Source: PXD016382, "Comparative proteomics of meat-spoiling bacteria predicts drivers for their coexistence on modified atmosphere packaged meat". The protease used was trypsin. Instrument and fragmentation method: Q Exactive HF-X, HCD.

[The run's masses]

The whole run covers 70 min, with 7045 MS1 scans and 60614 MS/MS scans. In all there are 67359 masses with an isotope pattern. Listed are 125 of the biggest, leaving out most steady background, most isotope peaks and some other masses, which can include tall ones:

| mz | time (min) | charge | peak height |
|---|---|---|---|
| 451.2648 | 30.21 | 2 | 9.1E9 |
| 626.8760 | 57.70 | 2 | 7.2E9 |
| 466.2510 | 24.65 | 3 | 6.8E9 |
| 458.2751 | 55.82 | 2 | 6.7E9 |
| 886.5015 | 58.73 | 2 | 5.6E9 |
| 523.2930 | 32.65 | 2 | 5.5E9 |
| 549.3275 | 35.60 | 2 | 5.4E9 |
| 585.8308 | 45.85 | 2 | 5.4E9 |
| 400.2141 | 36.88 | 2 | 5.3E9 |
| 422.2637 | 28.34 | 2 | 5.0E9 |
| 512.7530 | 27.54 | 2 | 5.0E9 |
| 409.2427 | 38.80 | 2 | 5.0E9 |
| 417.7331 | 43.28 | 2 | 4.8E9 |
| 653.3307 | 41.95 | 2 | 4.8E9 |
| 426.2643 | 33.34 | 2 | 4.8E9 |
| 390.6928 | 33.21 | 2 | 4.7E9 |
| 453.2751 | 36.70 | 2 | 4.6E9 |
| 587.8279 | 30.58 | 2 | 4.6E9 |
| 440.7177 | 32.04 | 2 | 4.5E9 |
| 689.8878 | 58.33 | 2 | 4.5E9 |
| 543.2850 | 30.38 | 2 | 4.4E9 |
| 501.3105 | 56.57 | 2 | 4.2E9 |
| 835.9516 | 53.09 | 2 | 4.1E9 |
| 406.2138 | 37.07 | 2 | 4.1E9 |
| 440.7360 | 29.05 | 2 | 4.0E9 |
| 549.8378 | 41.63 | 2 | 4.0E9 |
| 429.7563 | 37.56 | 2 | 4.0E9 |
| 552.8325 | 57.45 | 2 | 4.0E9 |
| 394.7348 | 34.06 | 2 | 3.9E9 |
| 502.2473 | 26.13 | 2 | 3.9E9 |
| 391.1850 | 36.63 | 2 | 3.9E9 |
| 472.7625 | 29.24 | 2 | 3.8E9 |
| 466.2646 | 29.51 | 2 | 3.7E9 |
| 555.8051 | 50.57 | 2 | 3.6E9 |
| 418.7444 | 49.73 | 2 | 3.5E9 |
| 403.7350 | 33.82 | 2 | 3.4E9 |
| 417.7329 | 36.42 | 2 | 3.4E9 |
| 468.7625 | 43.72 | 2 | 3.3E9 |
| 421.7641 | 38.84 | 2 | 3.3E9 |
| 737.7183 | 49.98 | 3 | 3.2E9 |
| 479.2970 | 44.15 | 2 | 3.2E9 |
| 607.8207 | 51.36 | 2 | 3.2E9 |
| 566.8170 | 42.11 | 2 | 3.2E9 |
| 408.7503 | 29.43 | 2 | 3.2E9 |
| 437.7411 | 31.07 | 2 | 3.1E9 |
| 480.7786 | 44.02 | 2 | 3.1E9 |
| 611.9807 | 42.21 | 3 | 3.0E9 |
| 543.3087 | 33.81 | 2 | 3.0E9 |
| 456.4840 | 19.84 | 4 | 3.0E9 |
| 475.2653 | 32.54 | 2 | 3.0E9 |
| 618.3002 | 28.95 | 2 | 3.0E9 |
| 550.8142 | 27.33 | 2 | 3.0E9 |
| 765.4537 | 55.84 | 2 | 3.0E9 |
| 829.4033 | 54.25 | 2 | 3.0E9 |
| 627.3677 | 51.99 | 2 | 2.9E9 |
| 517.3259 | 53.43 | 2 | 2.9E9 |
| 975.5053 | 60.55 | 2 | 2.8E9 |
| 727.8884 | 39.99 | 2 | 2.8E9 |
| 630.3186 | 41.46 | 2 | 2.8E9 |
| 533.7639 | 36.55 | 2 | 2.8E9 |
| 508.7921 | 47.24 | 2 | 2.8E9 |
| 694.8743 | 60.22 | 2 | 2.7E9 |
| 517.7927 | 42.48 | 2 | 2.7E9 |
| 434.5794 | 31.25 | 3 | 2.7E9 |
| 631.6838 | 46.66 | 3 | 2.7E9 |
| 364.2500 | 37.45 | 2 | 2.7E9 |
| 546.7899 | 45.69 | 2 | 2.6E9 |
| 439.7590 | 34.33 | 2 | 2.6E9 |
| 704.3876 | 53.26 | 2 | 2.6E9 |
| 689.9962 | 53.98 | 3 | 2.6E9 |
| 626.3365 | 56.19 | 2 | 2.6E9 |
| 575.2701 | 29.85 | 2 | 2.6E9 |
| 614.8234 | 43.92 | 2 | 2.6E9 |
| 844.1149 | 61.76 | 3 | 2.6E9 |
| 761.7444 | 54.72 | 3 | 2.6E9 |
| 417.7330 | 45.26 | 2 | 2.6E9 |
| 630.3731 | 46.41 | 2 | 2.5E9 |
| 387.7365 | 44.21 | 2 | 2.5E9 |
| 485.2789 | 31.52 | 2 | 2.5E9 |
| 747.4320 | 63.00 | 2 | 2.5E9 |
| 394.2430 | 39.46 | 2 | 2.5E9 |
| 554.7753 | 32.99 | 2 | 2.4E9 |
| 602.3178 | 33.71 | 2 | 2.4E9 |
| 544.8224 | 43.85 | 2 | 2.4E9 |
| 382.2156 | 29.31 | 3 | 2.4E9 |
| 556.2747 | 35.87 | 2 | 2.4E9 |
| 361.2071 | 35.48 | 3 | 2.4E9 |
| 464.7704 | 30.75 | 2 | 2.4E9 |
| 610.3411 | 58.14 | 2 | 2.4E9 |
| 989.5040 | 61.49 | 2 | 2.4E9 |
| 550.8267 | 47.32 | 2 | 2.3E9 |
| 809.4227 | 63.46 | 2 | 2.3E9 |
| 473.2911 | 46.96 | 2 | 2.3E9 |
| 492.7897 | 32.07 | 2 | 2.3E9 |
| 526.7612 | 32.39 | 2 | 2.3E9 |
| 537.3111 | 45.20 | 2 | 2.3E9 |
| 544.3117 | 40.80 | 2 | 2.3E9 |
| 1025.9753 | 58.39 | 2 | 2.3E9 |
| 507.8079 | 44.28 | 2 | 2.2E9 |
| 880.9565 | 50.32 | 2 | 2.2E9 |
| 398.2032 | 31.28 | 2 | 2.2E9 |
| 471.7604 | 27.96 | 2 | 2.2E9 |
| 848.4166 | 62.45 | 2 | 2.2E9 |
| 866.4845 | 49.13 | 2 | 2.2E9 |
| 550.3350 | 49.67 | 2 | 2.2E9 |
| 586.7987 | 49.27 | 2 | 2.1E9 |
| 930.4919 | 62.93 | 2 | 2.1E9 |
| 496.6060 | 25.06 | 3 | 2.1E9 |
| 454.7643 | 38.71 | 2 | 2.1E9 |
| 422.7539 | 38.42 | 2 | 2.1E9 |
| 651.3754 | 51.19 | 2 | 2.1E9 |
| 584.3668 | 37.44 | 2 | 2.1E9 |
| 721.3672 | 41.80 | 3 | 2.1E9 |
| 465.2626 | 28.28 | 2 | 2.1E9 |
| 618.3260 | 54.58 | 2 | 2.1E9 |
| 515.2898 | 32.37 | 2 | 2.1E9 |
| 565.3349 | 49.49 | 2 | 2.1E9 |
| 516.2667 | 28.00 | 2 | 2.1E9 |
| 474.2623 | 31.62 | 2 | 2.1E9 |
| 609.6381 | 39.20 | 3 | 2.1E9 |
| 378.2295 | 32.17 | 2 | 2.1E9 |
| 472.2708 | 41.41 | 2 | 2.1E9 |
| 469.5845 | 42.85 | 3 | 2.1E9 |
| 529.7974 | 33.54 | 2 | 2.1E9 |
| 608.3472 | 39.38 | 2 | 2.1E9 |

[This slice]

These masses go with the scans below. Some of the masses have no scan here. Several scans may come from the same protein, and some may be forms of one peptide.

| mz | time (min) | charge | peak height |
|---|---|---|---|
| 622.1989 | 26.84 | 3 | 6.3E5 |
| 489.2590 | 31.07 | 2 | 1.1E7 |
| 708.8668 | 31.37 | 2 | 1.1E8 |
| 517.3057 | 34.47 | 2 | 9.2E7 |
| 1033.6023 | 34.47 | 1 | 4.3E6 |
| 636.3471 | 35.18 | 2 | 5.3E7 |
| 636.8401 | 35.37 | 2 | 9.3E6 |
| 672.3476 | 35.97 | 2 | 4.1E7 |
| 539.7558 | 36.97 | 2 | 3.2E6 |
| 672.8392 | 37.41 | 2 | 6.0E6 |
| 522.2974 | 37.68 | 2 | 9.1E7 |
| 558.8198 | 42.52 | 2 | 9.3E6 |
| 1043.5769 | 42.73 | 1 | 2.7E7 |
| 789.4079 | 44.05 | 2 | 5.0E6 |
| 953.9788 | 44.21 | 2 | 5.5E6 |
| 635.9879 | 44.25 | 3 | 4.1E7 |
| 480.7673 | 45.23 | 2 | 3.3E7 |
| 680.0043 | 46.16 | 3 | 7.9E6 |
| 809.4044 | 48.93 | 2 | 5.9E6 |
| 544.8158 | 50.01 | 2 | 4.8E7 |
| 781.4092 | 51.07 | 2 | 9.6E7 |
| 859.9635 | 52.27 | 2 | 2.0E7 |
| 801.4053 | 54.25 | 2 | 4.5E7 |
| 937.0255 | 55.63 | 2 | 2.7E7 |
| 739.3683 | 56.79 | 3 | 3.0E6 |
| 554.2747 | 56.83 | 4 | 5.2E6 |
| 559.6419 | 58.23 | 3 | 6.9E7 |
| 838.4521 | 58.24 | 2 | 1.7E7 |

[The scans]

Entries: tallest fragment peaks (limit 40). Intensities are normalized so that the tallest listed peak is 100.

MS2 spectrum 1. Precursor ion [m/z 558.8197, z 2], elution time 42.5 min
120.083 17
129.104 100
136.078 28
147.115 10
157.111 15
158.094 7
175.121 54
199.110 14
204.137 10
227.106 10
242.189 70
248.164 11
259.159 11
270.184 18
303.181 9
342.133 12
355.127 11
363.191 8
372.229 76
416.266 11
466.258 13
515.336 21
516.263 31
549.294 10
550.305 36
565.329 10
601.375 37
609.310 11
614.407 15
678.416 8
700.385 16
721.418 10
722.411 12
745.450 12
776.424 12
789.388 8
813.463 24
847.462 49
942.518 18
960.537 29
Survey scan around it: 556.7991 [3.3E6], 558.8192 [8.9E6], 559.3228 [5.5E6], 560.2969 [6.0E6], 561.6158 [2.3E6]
Interpretation: RFPDAIIER (prob. 0.99)
Annotated peaks: 120.083 (immonium F); 157.111 (y1-H2O); 158.094 (y1-NH3); 175.121 (y1); 516.263 (b4); 550.305 (parent-NH3²⁺); 601.375 (y5); 700.385 (b6); 813.463 (b7); 942.518 (b8); 960.537 (y8)

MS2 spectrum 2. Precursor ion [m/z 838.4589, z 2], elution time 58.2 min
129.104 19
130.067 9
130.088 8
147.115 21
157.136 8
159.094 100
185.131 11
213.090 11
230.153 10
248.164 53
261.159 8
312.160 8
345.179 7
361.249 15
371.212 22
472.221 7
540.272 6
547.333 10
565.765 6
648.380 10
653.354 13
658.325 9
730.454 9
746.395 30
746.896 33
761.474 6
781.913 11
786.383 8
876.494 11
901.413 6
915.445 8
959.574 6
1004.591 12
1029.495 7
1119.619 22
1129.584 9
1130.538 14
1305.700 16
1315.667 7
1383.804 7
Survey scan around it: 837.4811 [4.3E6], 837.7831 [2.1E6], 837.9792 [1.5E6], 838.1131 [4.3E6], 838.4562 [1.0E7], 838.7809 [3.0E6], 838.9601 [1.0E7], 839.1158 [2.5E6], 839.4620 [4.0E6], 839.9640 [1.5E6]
Interpretation: LAWWDKDITWITK (prob. 0.99)
Annotated peaks: 129.104 (y1-H2O); 130.088 (y1-NH3); 147.115 (y1); 157.136 (a2); 159.094 (immonium W); 185.131 (b2); 230.153 (y2-H2O); 248.164 (y2); 361.249 (y3); 371.212 (b3); 547.333 (y4); 648.380 (y5); 653.354 (y10²⁺); 746.395 (y11²⁺); 746.896 (y11²⁺ M+1); 781.913 (y12²⁺); 876.494 (y7); 915.445 (b7); 1004.591 (y8); 1119.619 (y9); 1129.584 (b9); 1305.700 (y10); 1315.667 (b10)

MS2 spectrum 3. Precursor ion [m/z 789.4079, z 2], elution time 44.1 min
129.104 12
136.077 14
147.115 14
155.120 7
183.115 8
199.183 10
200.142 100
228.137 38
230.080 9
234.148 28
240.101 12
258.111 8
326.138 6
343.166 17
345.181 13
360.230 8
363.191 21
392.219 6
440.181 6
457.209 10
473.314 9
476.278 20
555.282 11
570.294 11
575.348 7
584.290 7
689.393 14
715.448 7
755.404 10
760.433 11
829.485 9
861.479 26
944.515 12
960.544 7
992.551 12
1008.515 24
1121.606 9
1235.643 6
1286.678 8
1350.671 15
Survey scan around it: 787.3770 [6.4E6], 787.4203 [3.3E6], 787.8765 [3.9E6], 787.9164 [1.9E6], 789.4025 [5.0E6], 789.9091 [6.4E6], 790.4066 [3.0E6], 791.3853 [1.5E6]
Interpretation: NIDNLM[Oxidation]TANVIESK (prob. 0.99)
Annotated peaks: 129.104 (y1-H2O); 147.115 (y1); 200.142 (a2); 228.137 (b2); 230.080 (int DN); 234.148 (y2); 326.138 (b3-NH3); 343.166 (b3); 345.181 (y3-H2O); 363.191 (y3); 440.181 (b4-NH3); 457.209 (b4); 476.278 (y4); 570.294 (b5); 575.348 (y5); 689.393 (y6); 760.433 (y7); 861.479 (y8); 944.515 (y9-CH4SO); 1008.515 (y9); 1121.606 (y10); 1235.643 (y11); 1286.678 (y12-CH4SO); 1350.671 (y12)

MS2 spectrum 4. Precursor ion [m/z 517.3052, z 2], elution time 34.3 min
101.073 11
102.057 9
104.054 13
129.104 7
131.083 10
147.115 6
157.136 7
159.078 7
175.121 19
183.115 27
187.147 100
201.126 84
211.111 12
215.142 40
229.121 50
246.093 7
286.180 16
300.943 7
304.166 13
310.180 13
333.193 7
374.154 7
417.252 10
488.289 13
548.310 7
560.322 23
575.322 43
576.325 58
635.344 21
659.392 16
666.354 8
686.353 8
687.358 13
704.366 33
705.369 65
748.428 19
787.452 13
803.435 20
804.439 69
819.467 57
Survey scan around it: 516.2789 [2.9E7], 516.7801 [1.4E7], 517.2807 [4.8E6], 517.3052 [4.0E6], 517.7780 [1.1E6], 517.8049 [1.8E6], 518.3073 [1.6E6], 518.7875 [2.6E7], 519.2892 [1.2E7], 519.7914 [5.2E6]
Interpretation: TLALSTQTAK (prob. 0.99)
Annotated peaks: 101.073 (immonium Q); 129.104 (y1-H2O); 147.115 (y1); 187.147 (a2); 201.126 (y2-NH3); 215.142 (b2); 286.180 (b3); 548.310 (y5); 635.344 (y6); 748.428 (y7); 819.467 (y8)

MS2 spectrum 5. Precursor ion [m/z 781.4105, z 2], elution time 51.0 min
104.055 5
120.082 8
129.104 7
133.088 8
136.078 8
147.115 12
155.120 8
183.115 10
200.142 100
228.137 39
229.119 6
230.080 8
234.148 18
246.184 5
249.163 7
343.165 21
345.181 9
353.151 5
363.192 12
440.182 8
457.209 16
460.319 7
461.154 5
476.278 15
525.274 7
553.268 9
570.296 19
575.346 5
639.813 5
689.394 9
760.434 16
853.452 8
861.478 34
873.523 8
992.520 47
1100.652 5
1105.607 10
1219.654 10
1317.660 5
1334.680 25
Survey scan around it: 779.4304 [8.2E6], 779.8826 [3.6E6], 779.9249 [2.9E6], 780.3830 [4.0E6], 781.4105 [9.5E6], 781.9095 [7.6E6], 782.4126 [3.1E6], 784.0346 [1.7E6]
Against scan 3, this peptide measures about 15.99 Da lighter. Shared peaks include scan 3's y1, y2, y3, y4, y5, y6, y7 and y8. Moved by the same mass: scan 3's y9 to 992.520, y10 to 1105.607, y11 to 1219.654, y12 to 1334.680.
Interpretation: NIDNLMTANVIESK (prob. 0.99)
Annotated peaks: 104.055 (immonium M); 129.104 (y1-H2O); 147.115 (y1); 200.142 (a2); 228.137 (b2); 229.119 (int ID); 230.080 (int DN); 234.148 (y2); 343.165 (b3); 345.181 (y3-H2O); 363.192 (y3); 440.182 (b4-NH3); 457.209 (b4); 476.278 (y4); 553.268 (b5-NH3); 570.296 (b5); 575.346 (y5); 689.394 (y6); 760.434 (y7); 861.478 (y8); 992.520 (y9); 1105.607 (y10); 1219.654 (y11); 1317.660 (y12-NH3); 1334.680 (y12)

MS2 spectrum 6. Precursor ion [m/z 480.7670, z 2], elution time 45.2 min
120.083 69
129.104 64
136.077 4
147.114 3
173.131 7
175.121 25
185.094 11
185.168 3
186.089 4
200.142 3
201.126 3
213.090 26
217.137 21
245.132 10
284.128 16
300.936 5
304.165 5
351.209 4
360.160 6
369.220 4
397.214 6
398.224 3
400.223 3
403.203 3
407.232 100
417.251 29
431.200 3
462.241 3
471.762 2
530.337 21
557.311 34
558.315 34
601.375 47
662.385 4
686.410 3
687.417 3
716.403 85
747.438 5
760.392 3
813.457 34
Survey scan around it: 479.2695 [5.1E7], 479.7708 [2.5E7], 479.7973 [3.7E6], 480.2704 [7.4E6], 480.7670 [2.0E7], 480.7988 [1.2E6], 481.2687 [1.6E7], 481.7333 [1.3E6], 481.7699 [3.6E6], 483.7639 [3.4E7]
Against scan 1, this peptide measures about 156.11 Da lighter. The peaks in common include scan 1's y1 and y5. Moved by the same mass: scan 1's b4 to 360.160 (b3 here).
Interpretation: FPDAIIER (prob. 0.99)
Annotated peaks: 120.083 (immonium F); 175.121 (y1); 185.094 (int PD-CO); 213.090 (int PD); 217.137 (a2); 245.132 (b2); 284.128 (int PDA); 304.165 (y2); 360.160 (b3); 397.214 (int PDAI); 398.224 (y7-H2O²⁺); 400.223 (y3-NH3); 403.203 (a4); 407.232 (y7²⁺); 417.251 (y3); 431.200 (b4); 471.762 (parent-H2O²⁺); 530.337 (y4); 601.375 (y5); 716.403 (y6); 813.457 (y7)

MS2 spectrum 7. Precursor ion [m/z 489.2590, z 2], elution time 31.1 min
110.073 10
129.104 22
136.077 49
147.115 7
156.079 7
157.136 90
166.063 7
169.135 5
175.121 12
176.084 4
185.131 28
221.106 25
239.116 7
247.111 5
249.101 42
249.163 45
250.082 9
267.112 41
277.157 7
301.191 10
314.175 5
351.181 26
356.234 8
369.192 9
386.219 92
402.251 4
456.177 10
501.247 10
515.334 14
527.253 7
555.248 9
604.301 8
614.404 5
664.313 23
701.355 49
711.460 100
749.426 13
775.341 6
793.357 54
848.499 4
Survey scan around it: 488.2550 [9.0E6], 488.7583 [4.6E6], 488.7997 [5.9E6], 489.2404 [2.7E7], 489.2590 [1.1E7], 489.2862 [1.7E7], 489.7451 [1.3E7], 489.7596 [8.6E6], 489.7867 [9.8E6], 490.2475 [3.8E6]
Interpretation: IYPDENVK (prob. 0.90)
Annotated peaks: 129.104 (y1-H2O); 136.077 (immonium Y); 147.115 (y1); 249.163 (a2); 277.157 (b2); 351.181 (y6²⁺); 456.177 (int PDEN); 555.248 (int PDENV); 604.301 (y5); 701.355 (y6)
Probable co-eluting peptide: EHPVLLNR (2+), giving 175.121 (y1); 267.112 (b2); 402.251 (y3); 515.334 (y4); 614.404 (y5); 711.460 (y6)

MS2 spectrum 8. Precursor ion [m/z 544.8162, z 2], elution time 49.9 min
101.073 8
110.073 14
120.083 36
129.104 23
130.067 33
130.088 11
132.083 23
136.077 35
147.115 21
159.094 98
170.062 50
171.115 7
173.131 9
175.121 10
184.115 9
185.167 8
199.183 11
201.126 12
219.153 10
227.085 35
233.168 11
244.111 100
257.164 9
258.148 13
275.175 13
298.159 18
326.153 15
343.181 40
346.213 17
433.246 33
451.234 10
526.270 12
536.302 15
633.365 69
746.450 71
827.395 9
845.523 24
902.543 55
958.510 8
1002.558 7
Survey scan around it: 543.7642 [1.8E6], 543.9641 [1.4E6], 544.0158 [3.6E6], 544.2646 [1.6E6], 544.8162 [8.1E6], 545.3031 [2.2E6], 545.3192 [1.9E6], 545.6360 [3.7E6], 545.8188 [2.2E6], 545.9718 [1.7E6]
Interpretation: WGVISLSAQK (prob. 0.99)
Annotated peaks: 101.073 (immonium Q); 129.104 (y1-H2O); 130.088 (y1-NH3); 147.115 (y1); 159.094 (immonium W); 173.131 (int IS-CO); 201.126 (int IS); 244.111 (b2); 257.164 (y2-H2O); 258.148 (y2-NH3); 275.175 (y2); 343.181 (b3); 346.213 (y3); 433.246 (y4); 536.302 (parent-NH3²⁺); 633.365 (y6); 746.450 (y7); 845.523 (y8); 902.543 (y9)

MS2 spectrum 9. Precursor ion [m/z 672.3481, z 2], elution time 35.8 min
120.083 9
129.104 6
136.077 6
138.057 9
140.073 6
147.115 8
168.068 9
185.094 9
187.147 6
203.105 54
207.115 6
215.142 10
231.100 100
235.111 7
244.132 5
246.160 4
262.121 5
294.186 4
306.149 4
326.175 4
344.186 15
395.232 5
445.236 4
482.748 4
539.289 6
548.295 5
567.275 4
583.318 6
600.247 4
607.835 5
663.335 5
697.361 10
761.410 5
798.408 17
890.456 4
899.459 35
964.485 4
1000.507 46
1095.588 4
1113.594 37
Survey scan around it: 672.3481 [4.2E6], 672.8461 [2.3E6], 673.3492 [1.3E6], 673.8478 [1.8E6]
Interpretation: TELTTTNSTTFK (prob. 0.99)
Annotated peaks: 120.083 (immonium F); 129.104 (y1-H2O); 147.115 (y1); 187.147 (int LT-CO); 203.105 (a2); 215.142 (int LT); 231.100 (b2); 294.186 (y2); 326.175 (b3-H2O); 344.186 (b3); 395.232 (y3); 445.236 (b4); 548.295 (y10-H2O²⁺); 583.318 (y5); 663.335 (parent-H2O²⁺); 697.361 (y6); 798.408 (y7); 899.459 (y8); 1000.507 (y9); 1095.588 (y10-H2O); 1113.594 (y10)

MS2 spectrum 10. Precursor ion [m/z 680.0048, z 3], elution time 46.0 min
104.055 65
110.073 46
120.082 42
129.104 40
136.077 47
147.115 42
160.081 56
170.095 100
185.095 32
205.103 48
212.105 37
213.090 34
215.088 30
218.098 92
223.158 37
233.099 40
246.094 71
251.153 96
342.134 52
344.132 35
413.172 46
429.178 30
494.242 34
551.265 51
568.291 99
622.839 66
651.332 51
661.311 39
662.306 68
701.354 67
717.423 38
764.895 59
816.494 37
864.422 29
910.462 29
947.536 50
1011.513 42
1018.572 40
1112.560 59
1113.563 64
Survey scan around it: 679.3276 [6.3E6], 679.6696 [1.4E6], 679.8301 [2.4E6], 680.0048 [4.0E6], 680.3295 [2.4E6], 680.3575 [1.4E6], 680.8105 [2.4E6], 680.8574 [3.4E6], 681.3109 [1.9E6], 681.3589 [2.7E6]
Interpretation: MTEFPNPDKIYPDENVK via the M+1 peak (prob. 0.90)
Annotated peaks: 104.055 (immonium M); 120.082 (immonium F); 129.104 (y1-H2O); 136.077 (immonium Y); 147.115 (y1); 205.103 (a2); 215.088 (b2-H2O); 233.099 (b2); 342.134 (int PDE); 344.132 (b3-H2O); 701.354 (y6); 764.895 (y13²⁺); 864.422 (y7)

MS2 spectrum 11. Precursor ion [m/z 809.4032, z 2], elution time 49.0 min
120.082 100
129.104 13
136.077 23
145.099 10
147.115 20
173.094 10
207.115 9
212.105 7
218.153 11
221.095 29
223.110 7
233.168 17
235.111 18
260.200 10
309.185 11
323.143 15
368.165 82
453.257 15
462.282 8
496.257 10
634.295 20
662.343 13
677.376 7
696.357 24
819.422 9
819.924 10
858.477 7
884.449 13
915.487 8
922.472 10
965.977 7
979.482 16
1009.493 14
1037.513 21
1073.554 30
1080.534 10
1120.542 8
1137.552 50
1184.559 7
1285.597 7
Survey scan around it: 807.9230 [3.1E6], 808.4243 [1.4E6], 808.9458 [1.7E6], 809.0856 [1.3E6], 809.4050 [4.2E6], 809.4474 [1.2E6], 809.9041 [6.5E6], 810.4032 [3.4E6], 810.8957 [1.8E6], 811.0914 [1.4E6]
Interpretation: YGFIGTGNM[Oxidation]AQAMIK (prob. 0.65) or YGFIGTGNMAQAM[Oxidation]IK (prob. 0.35)
Annotated peaks (top candidate): 120.082 (immonium F); 129.104 (y1-H2O); 136.077 (immonium Y); 147.115 (y1); 221.095 (b2); 260.200 (y2); 368.165 (b3); 462.282 (y4); 915.487 (y9-CH4SO); 979.482 (y9); 1073.554 (y11-CH4SO); 1080.534 (y10); 1137.552 (y11)

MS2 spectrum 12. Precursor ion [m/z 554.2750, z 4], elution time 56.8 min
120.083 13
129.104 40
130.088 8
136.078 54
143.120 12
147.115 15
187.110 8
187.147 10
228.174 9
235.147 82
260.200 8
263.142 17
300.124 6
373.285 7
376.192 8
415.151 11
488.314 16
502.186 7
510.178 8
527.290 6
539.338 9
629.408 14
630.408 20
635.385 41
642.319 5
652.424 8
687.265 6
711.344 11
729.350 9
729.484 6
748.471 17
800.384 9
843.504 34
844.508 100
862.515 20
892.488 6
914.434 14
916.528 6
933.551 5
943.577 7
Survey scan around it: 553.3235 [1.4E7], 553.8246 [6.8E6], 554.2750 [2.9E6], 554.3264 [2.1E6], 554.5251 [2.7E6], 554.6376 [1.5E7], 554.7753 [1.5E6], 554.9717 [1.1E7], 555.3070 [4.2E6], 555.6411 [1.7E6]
Interpretation: AGLDDFDTHNFDDVIAHAIK (prob. 0.60)
Annotated peaks: 120.083 (immonium F); 130.088 (y1-NH3); 147.115 (y1); 260.200 (y2); 539.338 (y5); 635.385 (y6-NH3); 652.424 (y6)

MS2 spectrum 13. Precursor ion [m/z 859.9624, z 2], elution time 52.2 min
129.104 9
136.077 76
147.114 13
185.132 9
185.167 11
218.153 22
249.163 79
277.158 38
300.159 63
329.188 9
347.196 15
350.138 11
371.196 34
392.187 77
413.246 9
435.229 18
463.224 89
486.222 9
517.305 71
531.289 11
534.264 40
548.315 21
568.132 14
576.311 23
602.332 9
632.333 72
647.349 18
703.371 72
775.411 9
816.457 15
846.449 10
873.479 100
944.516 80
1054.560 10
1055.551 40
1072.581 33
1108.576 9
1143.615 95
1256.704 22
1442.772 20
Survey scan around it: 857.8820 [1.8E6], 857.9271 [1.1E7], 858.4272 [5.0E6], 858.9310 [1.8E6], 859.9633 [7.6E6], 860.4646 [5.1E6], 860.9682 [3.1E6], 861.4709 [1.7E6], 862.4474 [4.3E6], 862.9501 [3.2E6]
Interpretation: YIDALAQAGIAN[Deamidated]GLEAK (prob. 0.99)
Annotated peaks: 129.104 (y1-H2O); 136.077 (immonium Y); 147.114 (y1); 185.132 (int AL); 218.153 (y2); 249.163 (a2); 277.158 (b2); 300.159 (int IDA); 329.188 (y3-H2O); 347.196 (y3); 371.196 (int DALA); 392.187 (b3); 413.246 (int IDAL); 435.229 (a4); 463.224 (b4); 517.305 (y5); 548.315 (a5); 576.311 (b5); 632.333 (y6); 647.349 (b6); 703.371 (y7); 775.411 (b7); 816.457 (y8); 846.449 (b8); 873.479 (y9); 944.516 (y10); 1054.560 (y11-H2O); 1055.551 (y11-NH3); 1072.581 (y11); 1143.615 (y12); 1256.704 (y13); 1442.772 (y15)

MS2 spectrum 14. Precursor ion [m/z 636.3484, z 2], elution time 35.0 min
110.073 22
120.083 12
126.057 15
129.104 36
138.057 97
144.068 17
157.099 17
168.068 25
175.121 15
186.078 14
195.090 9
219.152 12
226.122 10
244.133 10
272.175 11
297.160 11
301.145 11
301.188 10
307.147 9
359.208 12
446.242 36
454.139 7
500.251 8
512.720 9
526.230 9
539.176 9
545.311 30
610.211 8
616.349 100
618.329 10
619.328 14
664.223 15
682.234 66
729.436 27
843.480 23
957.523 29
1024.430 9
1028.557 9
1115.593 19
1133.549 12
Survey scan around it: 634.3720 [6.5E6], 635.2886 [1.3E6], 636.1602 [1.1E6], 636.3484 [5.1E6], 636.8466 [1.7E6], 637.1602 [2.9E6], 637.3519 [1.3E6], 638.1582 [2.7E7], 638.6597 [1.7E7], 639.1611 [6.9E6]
Interpretation: GVSANNIAVSSPR (prob. 0.99)
Annotated peaks: 129.104 (a2); 157.099 (b2); 175.121 (y1); 226.122 (b3-H2O); 244.133 (b3); 272.175 (y2); 297.160 (b4-H2O); 359.208 (y3); 446.242 (y4); 526.230 (b6-NH3); 545.311 (y5); 616.349 (y6); 729.436 (y7); 843.480 (y8); 957.523 (y9); 1028.557 (y10); 1115.593 (y11)

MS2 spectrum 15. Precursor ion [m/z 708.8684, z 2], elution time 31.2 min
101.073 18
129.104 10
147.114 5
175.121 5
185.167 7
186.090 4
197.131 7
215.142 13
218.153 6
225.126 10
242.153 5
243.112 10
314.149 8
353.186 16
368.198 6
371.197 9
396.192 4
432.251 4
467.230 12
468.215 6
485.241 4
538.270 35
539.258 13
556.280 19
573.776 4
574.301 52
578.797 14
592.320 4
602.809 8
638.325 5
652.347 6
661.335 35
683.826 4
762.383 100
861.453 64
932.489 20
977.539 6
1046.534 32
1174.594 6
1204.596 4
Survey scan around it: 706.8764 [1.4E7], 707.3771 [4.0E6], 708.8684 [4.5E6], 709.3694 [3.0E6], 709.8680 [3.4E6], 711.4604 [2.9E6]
Interpretation: ELQNAVTSPGGSTR (prob. 0.99)
Annotated peaks: 101.073 (immonium Q); 175.121 (y1); 186.090 (int NA); 215.142 (a2); 225.126 (b2-H2O); 242.153 (int LQ); 243.112 (int QN); 314.149 (int QNA); 353.186 (b3-H2O); 371.197 (b3); 467.230 (b4-H2O); 468.215 (b4-NH3); 485.241 (b4); 538.270 (b5-H2O); 539.258 (b5-NH3); 556.280 (b5); 574.301 (y6); 578.797 (y12-H2O²⁺); 638.325 (b6-NH3); 661.335 (y7); 762.383 (y8); 861.453 (y9); 932.489 (y10); 1046.534 (y11); 1174.594 (y12)

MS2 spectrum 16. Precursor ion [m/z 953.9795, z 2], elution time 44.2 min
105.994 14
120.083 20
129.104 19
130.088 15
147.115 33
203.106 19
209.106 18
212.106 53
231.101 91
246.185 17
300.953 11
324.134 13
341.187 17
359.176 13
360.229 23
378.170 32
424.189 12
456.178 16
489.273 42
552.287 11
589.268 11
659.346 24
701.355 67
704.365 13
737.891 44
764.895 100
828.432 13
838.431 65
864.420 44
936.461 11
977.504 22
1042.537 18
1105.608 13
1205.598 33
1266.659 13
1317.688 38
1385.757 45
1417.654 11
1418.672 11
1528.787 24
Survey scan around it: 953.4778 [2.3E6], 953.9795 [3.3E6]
Interpretation: TEFPNPDKIYPDENVK via the M+1 peak (prob. 0.99)
Annotated peaks: 120.083 (immonium F); 129.104 (y1-H2O); 130.088 (y1-NH3); 147.115 (y1); 203.106 (a2); 212.106 (int PN); 231.101 (b2); 246.185 (y2); 341.187 (int PDK); 359.176 (int FPN); 360.229 (y3); 378.170 (b3); 424.189 (int PNPD); 456.178 (int PDEN); 489.273 (y4); 552.287 (int PNPDK); 589.268 (b5); 659.346 (y11²⁺); 701.355 (y6); 764.895 (y13²⁺); 838.431 (y14²⁺); 864.420 (y7); 977.504 (y8); 1042.537 (b9); 1105.608 (y9); 1205.598 (b10); 1317.688 (y11); 1528.787 (y13)

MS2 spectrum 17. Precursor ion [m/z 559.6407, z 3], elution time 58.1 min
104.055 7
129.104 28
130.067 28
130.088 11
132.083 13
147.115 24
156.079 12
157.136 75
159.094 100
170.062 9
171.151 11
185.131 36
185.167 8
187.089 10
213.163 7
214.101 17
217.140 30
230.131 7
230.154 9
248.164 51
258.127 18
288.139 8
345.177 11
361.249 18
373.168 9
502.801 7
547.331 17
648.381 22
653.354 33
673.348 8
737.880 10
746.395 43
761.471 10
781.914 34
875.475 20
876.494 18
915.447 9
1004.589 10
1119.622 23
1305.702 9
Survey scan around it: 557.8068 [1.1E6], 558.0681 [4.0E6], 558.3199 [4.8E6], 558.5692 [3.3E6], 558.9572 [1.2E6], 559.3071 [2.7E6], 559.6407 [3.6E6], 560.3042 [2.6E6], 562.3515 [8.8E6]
Interpretation: LAWWDKDITWITK via the M+1 peak (prob. 0.99)
Annotated peaks: 129.104 (y1-H2O); 130.088 (y1-NH3); 147.115 (y1); 157.136 (a2); 159.094 (immonium W); 185.131 (b2); 230.131 (int AW-CO); 230.154 (y2-H2O); 248.164 (y2); 258.127 (int AW); 288.139 (int TW); 345.177 (int WW-CO); 361.249 (y3); 373.168 (int WW); 502.801 (y8²⁺); 547.331 (y4); 648.381 (y5); 653.354 (y10²⁺); 737.880 (y11-NH3²⁺); 746.395 (y11²⁺); 761.471 (y6); 781.914 (y12²⁺); 876.494 (y7); 915.447 (b7); 1004.589 (y8); 1119.622 (y9); 1305.702 (y10)

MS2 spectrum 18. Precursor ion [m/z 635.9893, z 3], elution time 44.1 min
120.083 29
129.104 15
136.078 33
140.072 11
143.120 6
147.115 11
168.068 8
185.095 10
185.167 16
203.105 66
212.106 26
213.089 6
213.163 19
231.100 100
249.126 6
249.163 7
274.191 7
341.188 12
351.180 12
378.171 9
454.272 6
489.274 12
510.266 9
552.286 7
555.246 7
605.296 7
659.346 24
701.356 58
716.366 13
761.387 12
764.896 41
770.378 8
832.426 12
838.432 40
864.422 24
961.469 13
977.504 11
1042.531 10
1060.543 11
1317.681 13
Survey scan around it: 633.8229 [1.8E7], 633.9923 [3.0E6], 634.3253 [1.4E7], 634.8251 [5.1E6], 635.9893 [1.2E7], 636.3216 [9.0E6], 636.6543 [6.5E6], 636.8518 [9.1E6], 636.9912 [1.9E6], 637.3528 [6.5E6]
Against scan 7, this peptide measures about 928.44 Da heavier. The peaks in common include that scan's y1, y6 and y6²⁺.
Interpretation: TEFPNPDKIYPDENVK (prob. 0.99)
Annotated peaks: 120.083 (immonium F); 129.104 (y1-H2O); 136.078 (immonium Y); 147.115 (y1); 203.105 (a2); 212.106 (int PN); 213.089 (b2-H2O); 231.100 (b2); 341.188 (int PDK); 351.180 (y6²⁺); 378.171 (b3); 454.272 (int PDKI); 489.274 (y4); 510.266 (y13³⁺); 552.286 (int PNPDK); 555.246 (int PDENV); 659.346 (y11²⁺); 701.356 (y6); 716.366 (y12²⁺); 764.896 (y13²⁺); 838.432 (y14²⁺); 864.422 (y7); 977.504 (y8); 1042.531 (b9); 1317.681 (y11)
Probable co-eluting peptide: VLVEAGVSEDVR (2+), giving 213.163 (b2); 274.191 (y2); 605.296 (y5); 761.387 (y7); 832.426 (y8); 961.469 (y9); 1060.543 (y10)

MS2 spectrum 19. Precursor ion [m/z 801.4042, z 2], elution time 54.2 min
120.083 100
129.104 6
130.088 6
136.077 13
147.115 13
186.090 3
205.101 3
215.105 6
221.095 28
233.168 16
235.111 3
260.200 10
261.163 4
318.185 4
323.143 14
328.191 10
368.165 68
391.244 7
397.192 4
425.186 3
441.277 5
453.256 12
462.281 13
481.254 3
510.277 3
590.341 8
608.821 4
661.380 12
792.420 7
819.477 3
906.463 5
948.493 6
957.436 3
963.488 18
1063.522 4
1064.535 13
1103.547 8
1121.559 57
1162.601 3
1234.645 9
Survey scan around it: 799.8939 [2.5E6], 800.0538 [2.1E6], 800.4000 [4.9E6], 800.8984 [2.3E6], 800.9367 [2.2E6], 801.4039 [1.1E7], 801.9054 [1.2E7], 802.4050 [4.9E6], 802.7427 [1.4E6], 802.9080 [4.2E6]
Interpretation: YGFIGTGNMAQAMIK (prob. 0.99)
Annotated peaks: 120.083 (immonium F); 129.104 (y1-H2O); 130.088 (y1-NH3); 136.077 (immonium Y); 147.115 (y1); 205.101 (int GF); 221.095 (b2); 233.168 (int FI-CO); 260.200 (y2); 261.163 (int FI); 318.185 (int GFI); 368.165 (b3); 391.244 (y3); 453.256 (a4); 462.281 (y4); 481.254 (b4); 590.341 (y5); 608.821 (y12-H2O²⁺); 661.380 (y6); 792.420 (y7); 906.463 (y8); 963.488 (y9); 1064.535 (y10); 1103.547 (y11-H2O); 1121.559 (y11); 1234.645 (y12)

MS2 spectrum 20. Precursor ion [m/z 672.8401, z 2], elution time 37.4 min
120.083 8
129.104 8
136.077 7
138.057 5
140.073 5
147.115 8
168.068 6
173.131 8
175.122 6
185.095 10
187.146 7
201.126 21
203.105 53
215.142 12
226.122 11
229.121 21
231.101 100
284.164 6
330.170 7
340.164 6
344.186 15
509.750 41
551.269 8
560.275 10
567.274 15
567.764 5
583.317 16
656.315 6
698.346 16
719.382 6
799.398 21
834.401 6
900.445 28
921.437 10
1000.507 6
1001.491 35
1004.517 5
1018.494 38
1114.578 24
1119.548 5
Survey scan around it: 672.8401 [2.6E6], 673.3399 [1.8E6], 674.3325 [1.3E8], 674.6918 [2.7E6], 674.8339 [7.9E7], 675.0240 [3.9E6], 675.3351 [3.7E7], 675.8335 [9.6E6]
Relative to scan 9, this peptide measures about 0.98 Da heavier. The peaks in common include scan 9's b2, b3, y1 and y5. Shifted by that mass: scan 9's y6 to 698.346, y7 to 799.398, y8 to 900.445, y9 to 1001.491, y10 to 1114.578.
Interpretation: TELTTTN[Deamidated]STTFK (prob. 0.99)
Annotated peaks: 120.083 (immonium F); 129.104 (y1-H2O); 147.115 (y1); 187.146 (int LT-CO); 203.105 (a2); 215.142 (int LT); 231.101 (b2); 344.186 (b3); 583.317 (y5); 698.346 (y6); 799.398 (y7); 900.445 (y8); 1001.491 (y9); 1114.578 (y10)

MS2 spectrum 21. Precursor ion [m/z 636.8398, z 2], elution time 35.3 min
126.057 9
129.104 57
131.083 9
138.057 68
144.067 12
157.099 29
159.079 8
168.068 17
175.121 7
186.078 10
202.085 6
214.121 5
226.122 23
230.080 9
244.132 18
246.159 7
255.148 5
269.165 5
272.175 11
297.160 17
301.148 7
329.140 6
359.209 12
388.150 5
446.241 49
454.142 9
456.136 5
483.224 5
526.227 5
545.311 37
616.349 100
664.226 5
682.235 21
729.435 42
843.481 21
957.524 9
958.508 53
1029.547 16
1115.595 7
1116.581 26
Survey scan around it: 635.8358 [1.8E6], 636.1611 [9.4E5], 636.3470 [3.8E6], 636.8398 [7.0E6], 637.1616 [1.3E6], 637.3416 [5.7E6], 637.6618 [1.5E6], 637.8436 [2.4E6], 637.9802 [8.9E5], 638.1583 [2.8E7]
Compared with scan 14, the neutral mass is about 0.98 Da heavier. Shared peaks include that scan's y1, y2, y3, y4, y5, y6, y7 and y8. Shifted by that mass: that scan's y9 to 958.508, y10 to 1029.547, y11 to 1116.581.
Interpretation: GVSAN[Deamidated]NIAVSSPR (prob. 0.98)
Annotated peaks: 129.104 (a2); 131.083 (int SA-CO); 157.099 (b2); 159.079 (int SA); 175.121 (y1); 202.085 (int N[Deamidated]N-CO); 226.122 (b3-H2O); 230.080 (int N[Deamidated]N); 244.132 (b3); 255.148 (y2-NH3); 272.175 (y2); 297.160 (b4-H2O); 359.209 (y3); 388.150 (int SAN[Deamidated]N); 446.241 (y4); 526.227 (b6-H2O); 545.311 (y5); 616.349 (y6); 729.435 (y7); 843.481 (y8); 958.508 (y9); 1029.547 (y10); 1116.581 (y11)

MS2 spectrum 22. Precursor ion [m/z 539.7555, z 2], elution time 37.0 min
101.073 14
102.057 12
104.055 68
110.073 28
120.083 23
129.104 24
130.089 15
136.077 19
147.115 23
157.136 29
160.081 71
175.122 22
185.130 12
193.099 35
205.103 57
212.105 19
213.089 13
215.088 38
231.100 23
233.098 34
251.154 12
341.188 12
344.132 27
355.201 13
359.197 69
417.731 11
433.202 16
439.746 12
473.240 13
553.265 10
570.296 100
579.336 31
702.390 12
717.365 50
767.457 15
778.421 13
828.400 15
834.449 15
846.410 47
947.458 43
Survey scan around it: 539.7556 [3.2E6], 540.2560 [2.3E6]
Interpretation: MTEFPNPDK (prob. 0.99)
Annotated peaks: 102.057 (immonium E); 104.055 (immonium M); 120.083 (immonium F); 129.104 (y1-H2O); 130.089 (y1-NH3); 147.115 (y1); 205.103 (a2); 212.105 (int PN); 213.089 (int PD); 215.088 (b2-H2O); 231.100 (int TE); 233.098 (b2); 341.188 (y3-H2O); 344.132 (b3-H2O); 359.197 (y3); 473.240 (y4); 553.265 (y5-NH3); 570.296 (y5); 717.365 (y6); 828.400 (y7-H2O); 846.410 (y7); 947.458 (y8)

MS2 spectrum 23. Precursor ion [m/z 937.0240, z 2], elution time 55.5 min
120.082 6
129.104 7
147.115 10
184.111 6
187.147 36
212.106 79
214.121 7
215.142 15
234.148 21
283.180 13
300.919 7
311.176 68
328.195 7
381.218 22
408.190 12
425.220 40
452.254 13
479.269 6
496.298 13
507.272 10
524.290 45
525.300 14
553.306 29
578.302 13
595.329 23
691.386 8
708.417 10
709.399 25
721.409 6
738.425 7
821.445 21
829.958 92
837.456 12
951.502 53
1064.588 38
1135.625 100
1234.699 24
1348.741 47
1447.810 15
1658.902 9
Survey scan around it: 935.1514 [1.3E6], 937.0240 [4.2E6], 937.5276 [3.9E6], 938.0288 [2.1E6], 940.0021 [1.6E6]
Interpretation: TLPNVNVAINQGVTAFSK (prob. 0.99)
Annotated peaks: 120.082 (immonium F); 129.104 (y1-H2O); 147.115 (y1); 184.111 (int PN-CO); 187.147 (a2); 212.106 (int PN); 214.121 (int NV); 215.142 (b2); 234.148 (y2); 311.176 (int PNV); 381.218 (y3); 425.220 (int PNVN); 452.254 (y4); 524.290 (y10-NH3²⁺); 553.306 (y5); 595.329 (int PNVNVA); 691.386 (y7-H2O); 709.399 (y7); 738.425 (b7); 821.445 (y16-NH3²⁺); 829.958 (y16²⁺); 837.456 (y8); 951.502 (y9); 1064.588 (y10); 1135.625 (y11); 1234.699 (y12); 1348.741 (y13); 1447.810 (y14); 1658.902 (y16)

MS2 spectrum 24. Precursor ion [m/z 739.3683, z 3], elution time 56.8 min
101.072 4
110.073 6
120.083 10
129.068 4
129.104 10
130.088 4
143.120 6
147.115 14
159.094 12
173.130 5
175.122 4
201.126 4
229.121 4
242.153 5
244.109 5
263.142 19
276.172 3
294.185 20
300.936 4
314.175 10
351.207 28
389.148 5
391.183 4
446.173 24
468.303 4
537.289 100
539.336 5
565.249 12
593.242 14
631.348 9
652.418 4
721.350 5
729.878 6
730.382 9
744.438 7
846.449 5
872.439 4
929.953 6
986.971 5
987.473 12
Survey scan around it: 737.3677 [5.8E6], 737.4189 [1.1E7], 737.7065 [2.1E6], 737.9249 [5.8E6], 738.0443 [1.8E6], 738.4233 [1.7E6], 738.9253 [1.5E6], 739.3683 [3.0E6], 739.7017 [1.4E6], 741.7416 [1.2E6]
Interpretation: AGLDDFDTHNFDDVIAHAIK via the M+2 peak (prob. 0.75) or AGLDDFDTHN[Deamidated]FDDVIAHAIK via the M+1 peak (prob. 0.15)
Annotated peaks (top candidate): 101.072 (a2); 110.073 (immonium H); 120.083 (immonium F); 129.068 (b2); 129.104 (y1-H2O); 130.088 (y1-NH3); 147.115 (y1); 242.153 (b3); 468.303 (y4); 539.336 (y5); 652.418 (y6); 986.971 (y17²⁺); 987.473 (y17²⁺ M+1)

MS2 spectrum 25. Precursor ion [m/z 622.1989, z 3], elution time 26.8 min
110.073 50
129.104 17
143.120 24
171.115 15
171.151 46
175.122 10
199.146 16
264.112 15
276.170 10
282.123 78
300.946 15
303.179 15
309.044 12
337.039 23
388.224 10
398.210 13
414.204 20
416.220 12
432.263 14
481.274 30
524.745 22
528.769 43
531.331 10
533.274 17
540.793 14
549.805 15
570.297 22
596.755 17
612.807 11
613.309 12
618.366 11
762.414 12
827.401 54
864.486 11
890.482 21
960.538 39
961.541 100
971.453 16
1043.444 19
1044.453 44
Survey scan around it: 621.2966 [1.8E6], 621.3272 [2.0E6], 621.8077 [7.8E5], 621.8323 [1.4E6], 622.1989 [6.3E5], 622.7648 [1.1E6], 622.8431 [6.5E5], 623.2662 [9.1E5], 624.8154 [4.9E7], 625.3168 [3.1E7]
Interpretation: unassigned

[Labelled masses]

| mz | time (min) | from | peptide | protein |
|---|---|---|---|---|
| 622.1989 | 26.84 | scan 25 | unassigned | - |
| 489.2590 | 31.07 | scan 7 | IYPDENVK | CatB-related O-acetyltransferase (A0A9Q3XUL5) |
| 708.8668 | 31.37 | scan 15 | ELQNAVTSPGGSTR | proC |
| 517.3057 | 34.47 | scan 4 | TLALSTQTAK | proC |
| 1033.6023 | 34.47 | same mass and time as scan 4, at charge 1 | TLALSTQTAK | proC |
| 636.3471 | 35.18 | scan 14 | GVSANNIAVSSPR | proC |
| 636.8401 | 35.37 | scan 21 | GVSAN[Deamidated]NIAVSSPR | proC |
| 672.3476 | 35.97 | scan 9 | TELTTTNSTTFK | proC |
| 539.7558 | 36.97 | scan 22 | MTEFPNPDK | CatB-related O-acetyltransferase (A0A9Q3XUL5) |
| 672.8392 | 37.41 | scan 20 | TELTTTN[Deamidated]STTFK | proC |
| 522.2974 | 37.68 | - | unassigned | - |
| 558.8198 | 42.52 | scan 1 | RFPDAIIER | CatB-related O-acetyltransferase (A0A9Q3XUL5) |
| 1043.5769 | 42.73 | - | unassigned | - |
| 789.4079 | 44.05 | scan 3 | NIDNLM[Oxidation]TANVIESK | CatB-related O-acetyltransferase (A0A9Q3XUL5) |
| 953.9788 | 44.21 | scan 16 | TEFPNPDKIYPDENVK via the M+1 peak | CatB-related O-acetyltransferase (A0A9Q3XUL5) |
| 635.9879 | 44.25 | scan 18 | TEFPNPDKIYPDENVK | CatB-related O-acetyltransferase (A0A9Q3XUL5) |
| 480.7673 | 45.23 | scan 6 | FPDAIIER | CatB-related O-acetyltransferase (A0A9Q3XUL5) |
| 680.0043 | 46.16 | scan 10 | MTEFPNPDKIYPDENVK via the M+1 peak | CatB-related O-acetyltransferase (A0A9Q3XUL5) |
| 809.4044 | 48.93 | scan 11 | YGFIGTGNM[Oxidation]AQAMIK (site uncertain) | proC |
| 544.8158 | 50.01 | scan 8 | WGVISLSAQK | proC |
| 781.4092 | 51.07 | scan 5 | NIDNLMTANVIESK | CatB-related O-acetyltransferase (A0A9Q3XUL5) |
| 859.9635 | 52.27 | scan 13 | YIDALAQAGIAN[Deamidated]GLEAK | proC |
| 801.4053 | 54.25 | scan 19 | YGFIGTGNMAQAMIK | proC |
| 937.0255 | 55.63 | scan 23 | TLPNVNVAINQGVTAFSK | proC |
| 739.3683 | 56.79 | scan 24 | AGLDDFDTHNFDDVIAHAIK via the M+2 peak (uncertain) | proC |
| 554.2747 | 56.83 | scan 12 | AGLDDFDTHNFDDVIAHAIK (uncertain) | proC, if the peptide is right |
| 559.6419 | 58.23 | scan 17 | LAWWDKDITWITK via the M+1 peak | CatB-related O-acetyltransferase (A0A9Q3XUL5) |
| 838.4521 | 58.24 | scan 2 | LAWWDKDITWITK | CatB-related O-acetyltransferase (A0A9Q3XUL5) |

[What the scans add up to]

- Scans 1, 2, 3, 5, 6, 7, 10, 16, 17, 18 and 22: 8 peptides of CatB-related O-acetyltransferase (C122C_0705, A0A9Q3XUL5). These scans cover residues 1-17, 169-177 and 181-207 of its 212 residues.
- Scans 4, 8, 9, 11, 13, 14, 15, 19, 20, 21, 23 and 24: 9 peptides of Pyrroline-5-carboxylate reductase (proC, A0ABP2B7U2). These scans cover residues 4-18, 24-36, 45-54, 109-138, 172-188 and 204-247 of its 255 residues. Scan 12 may belong here too.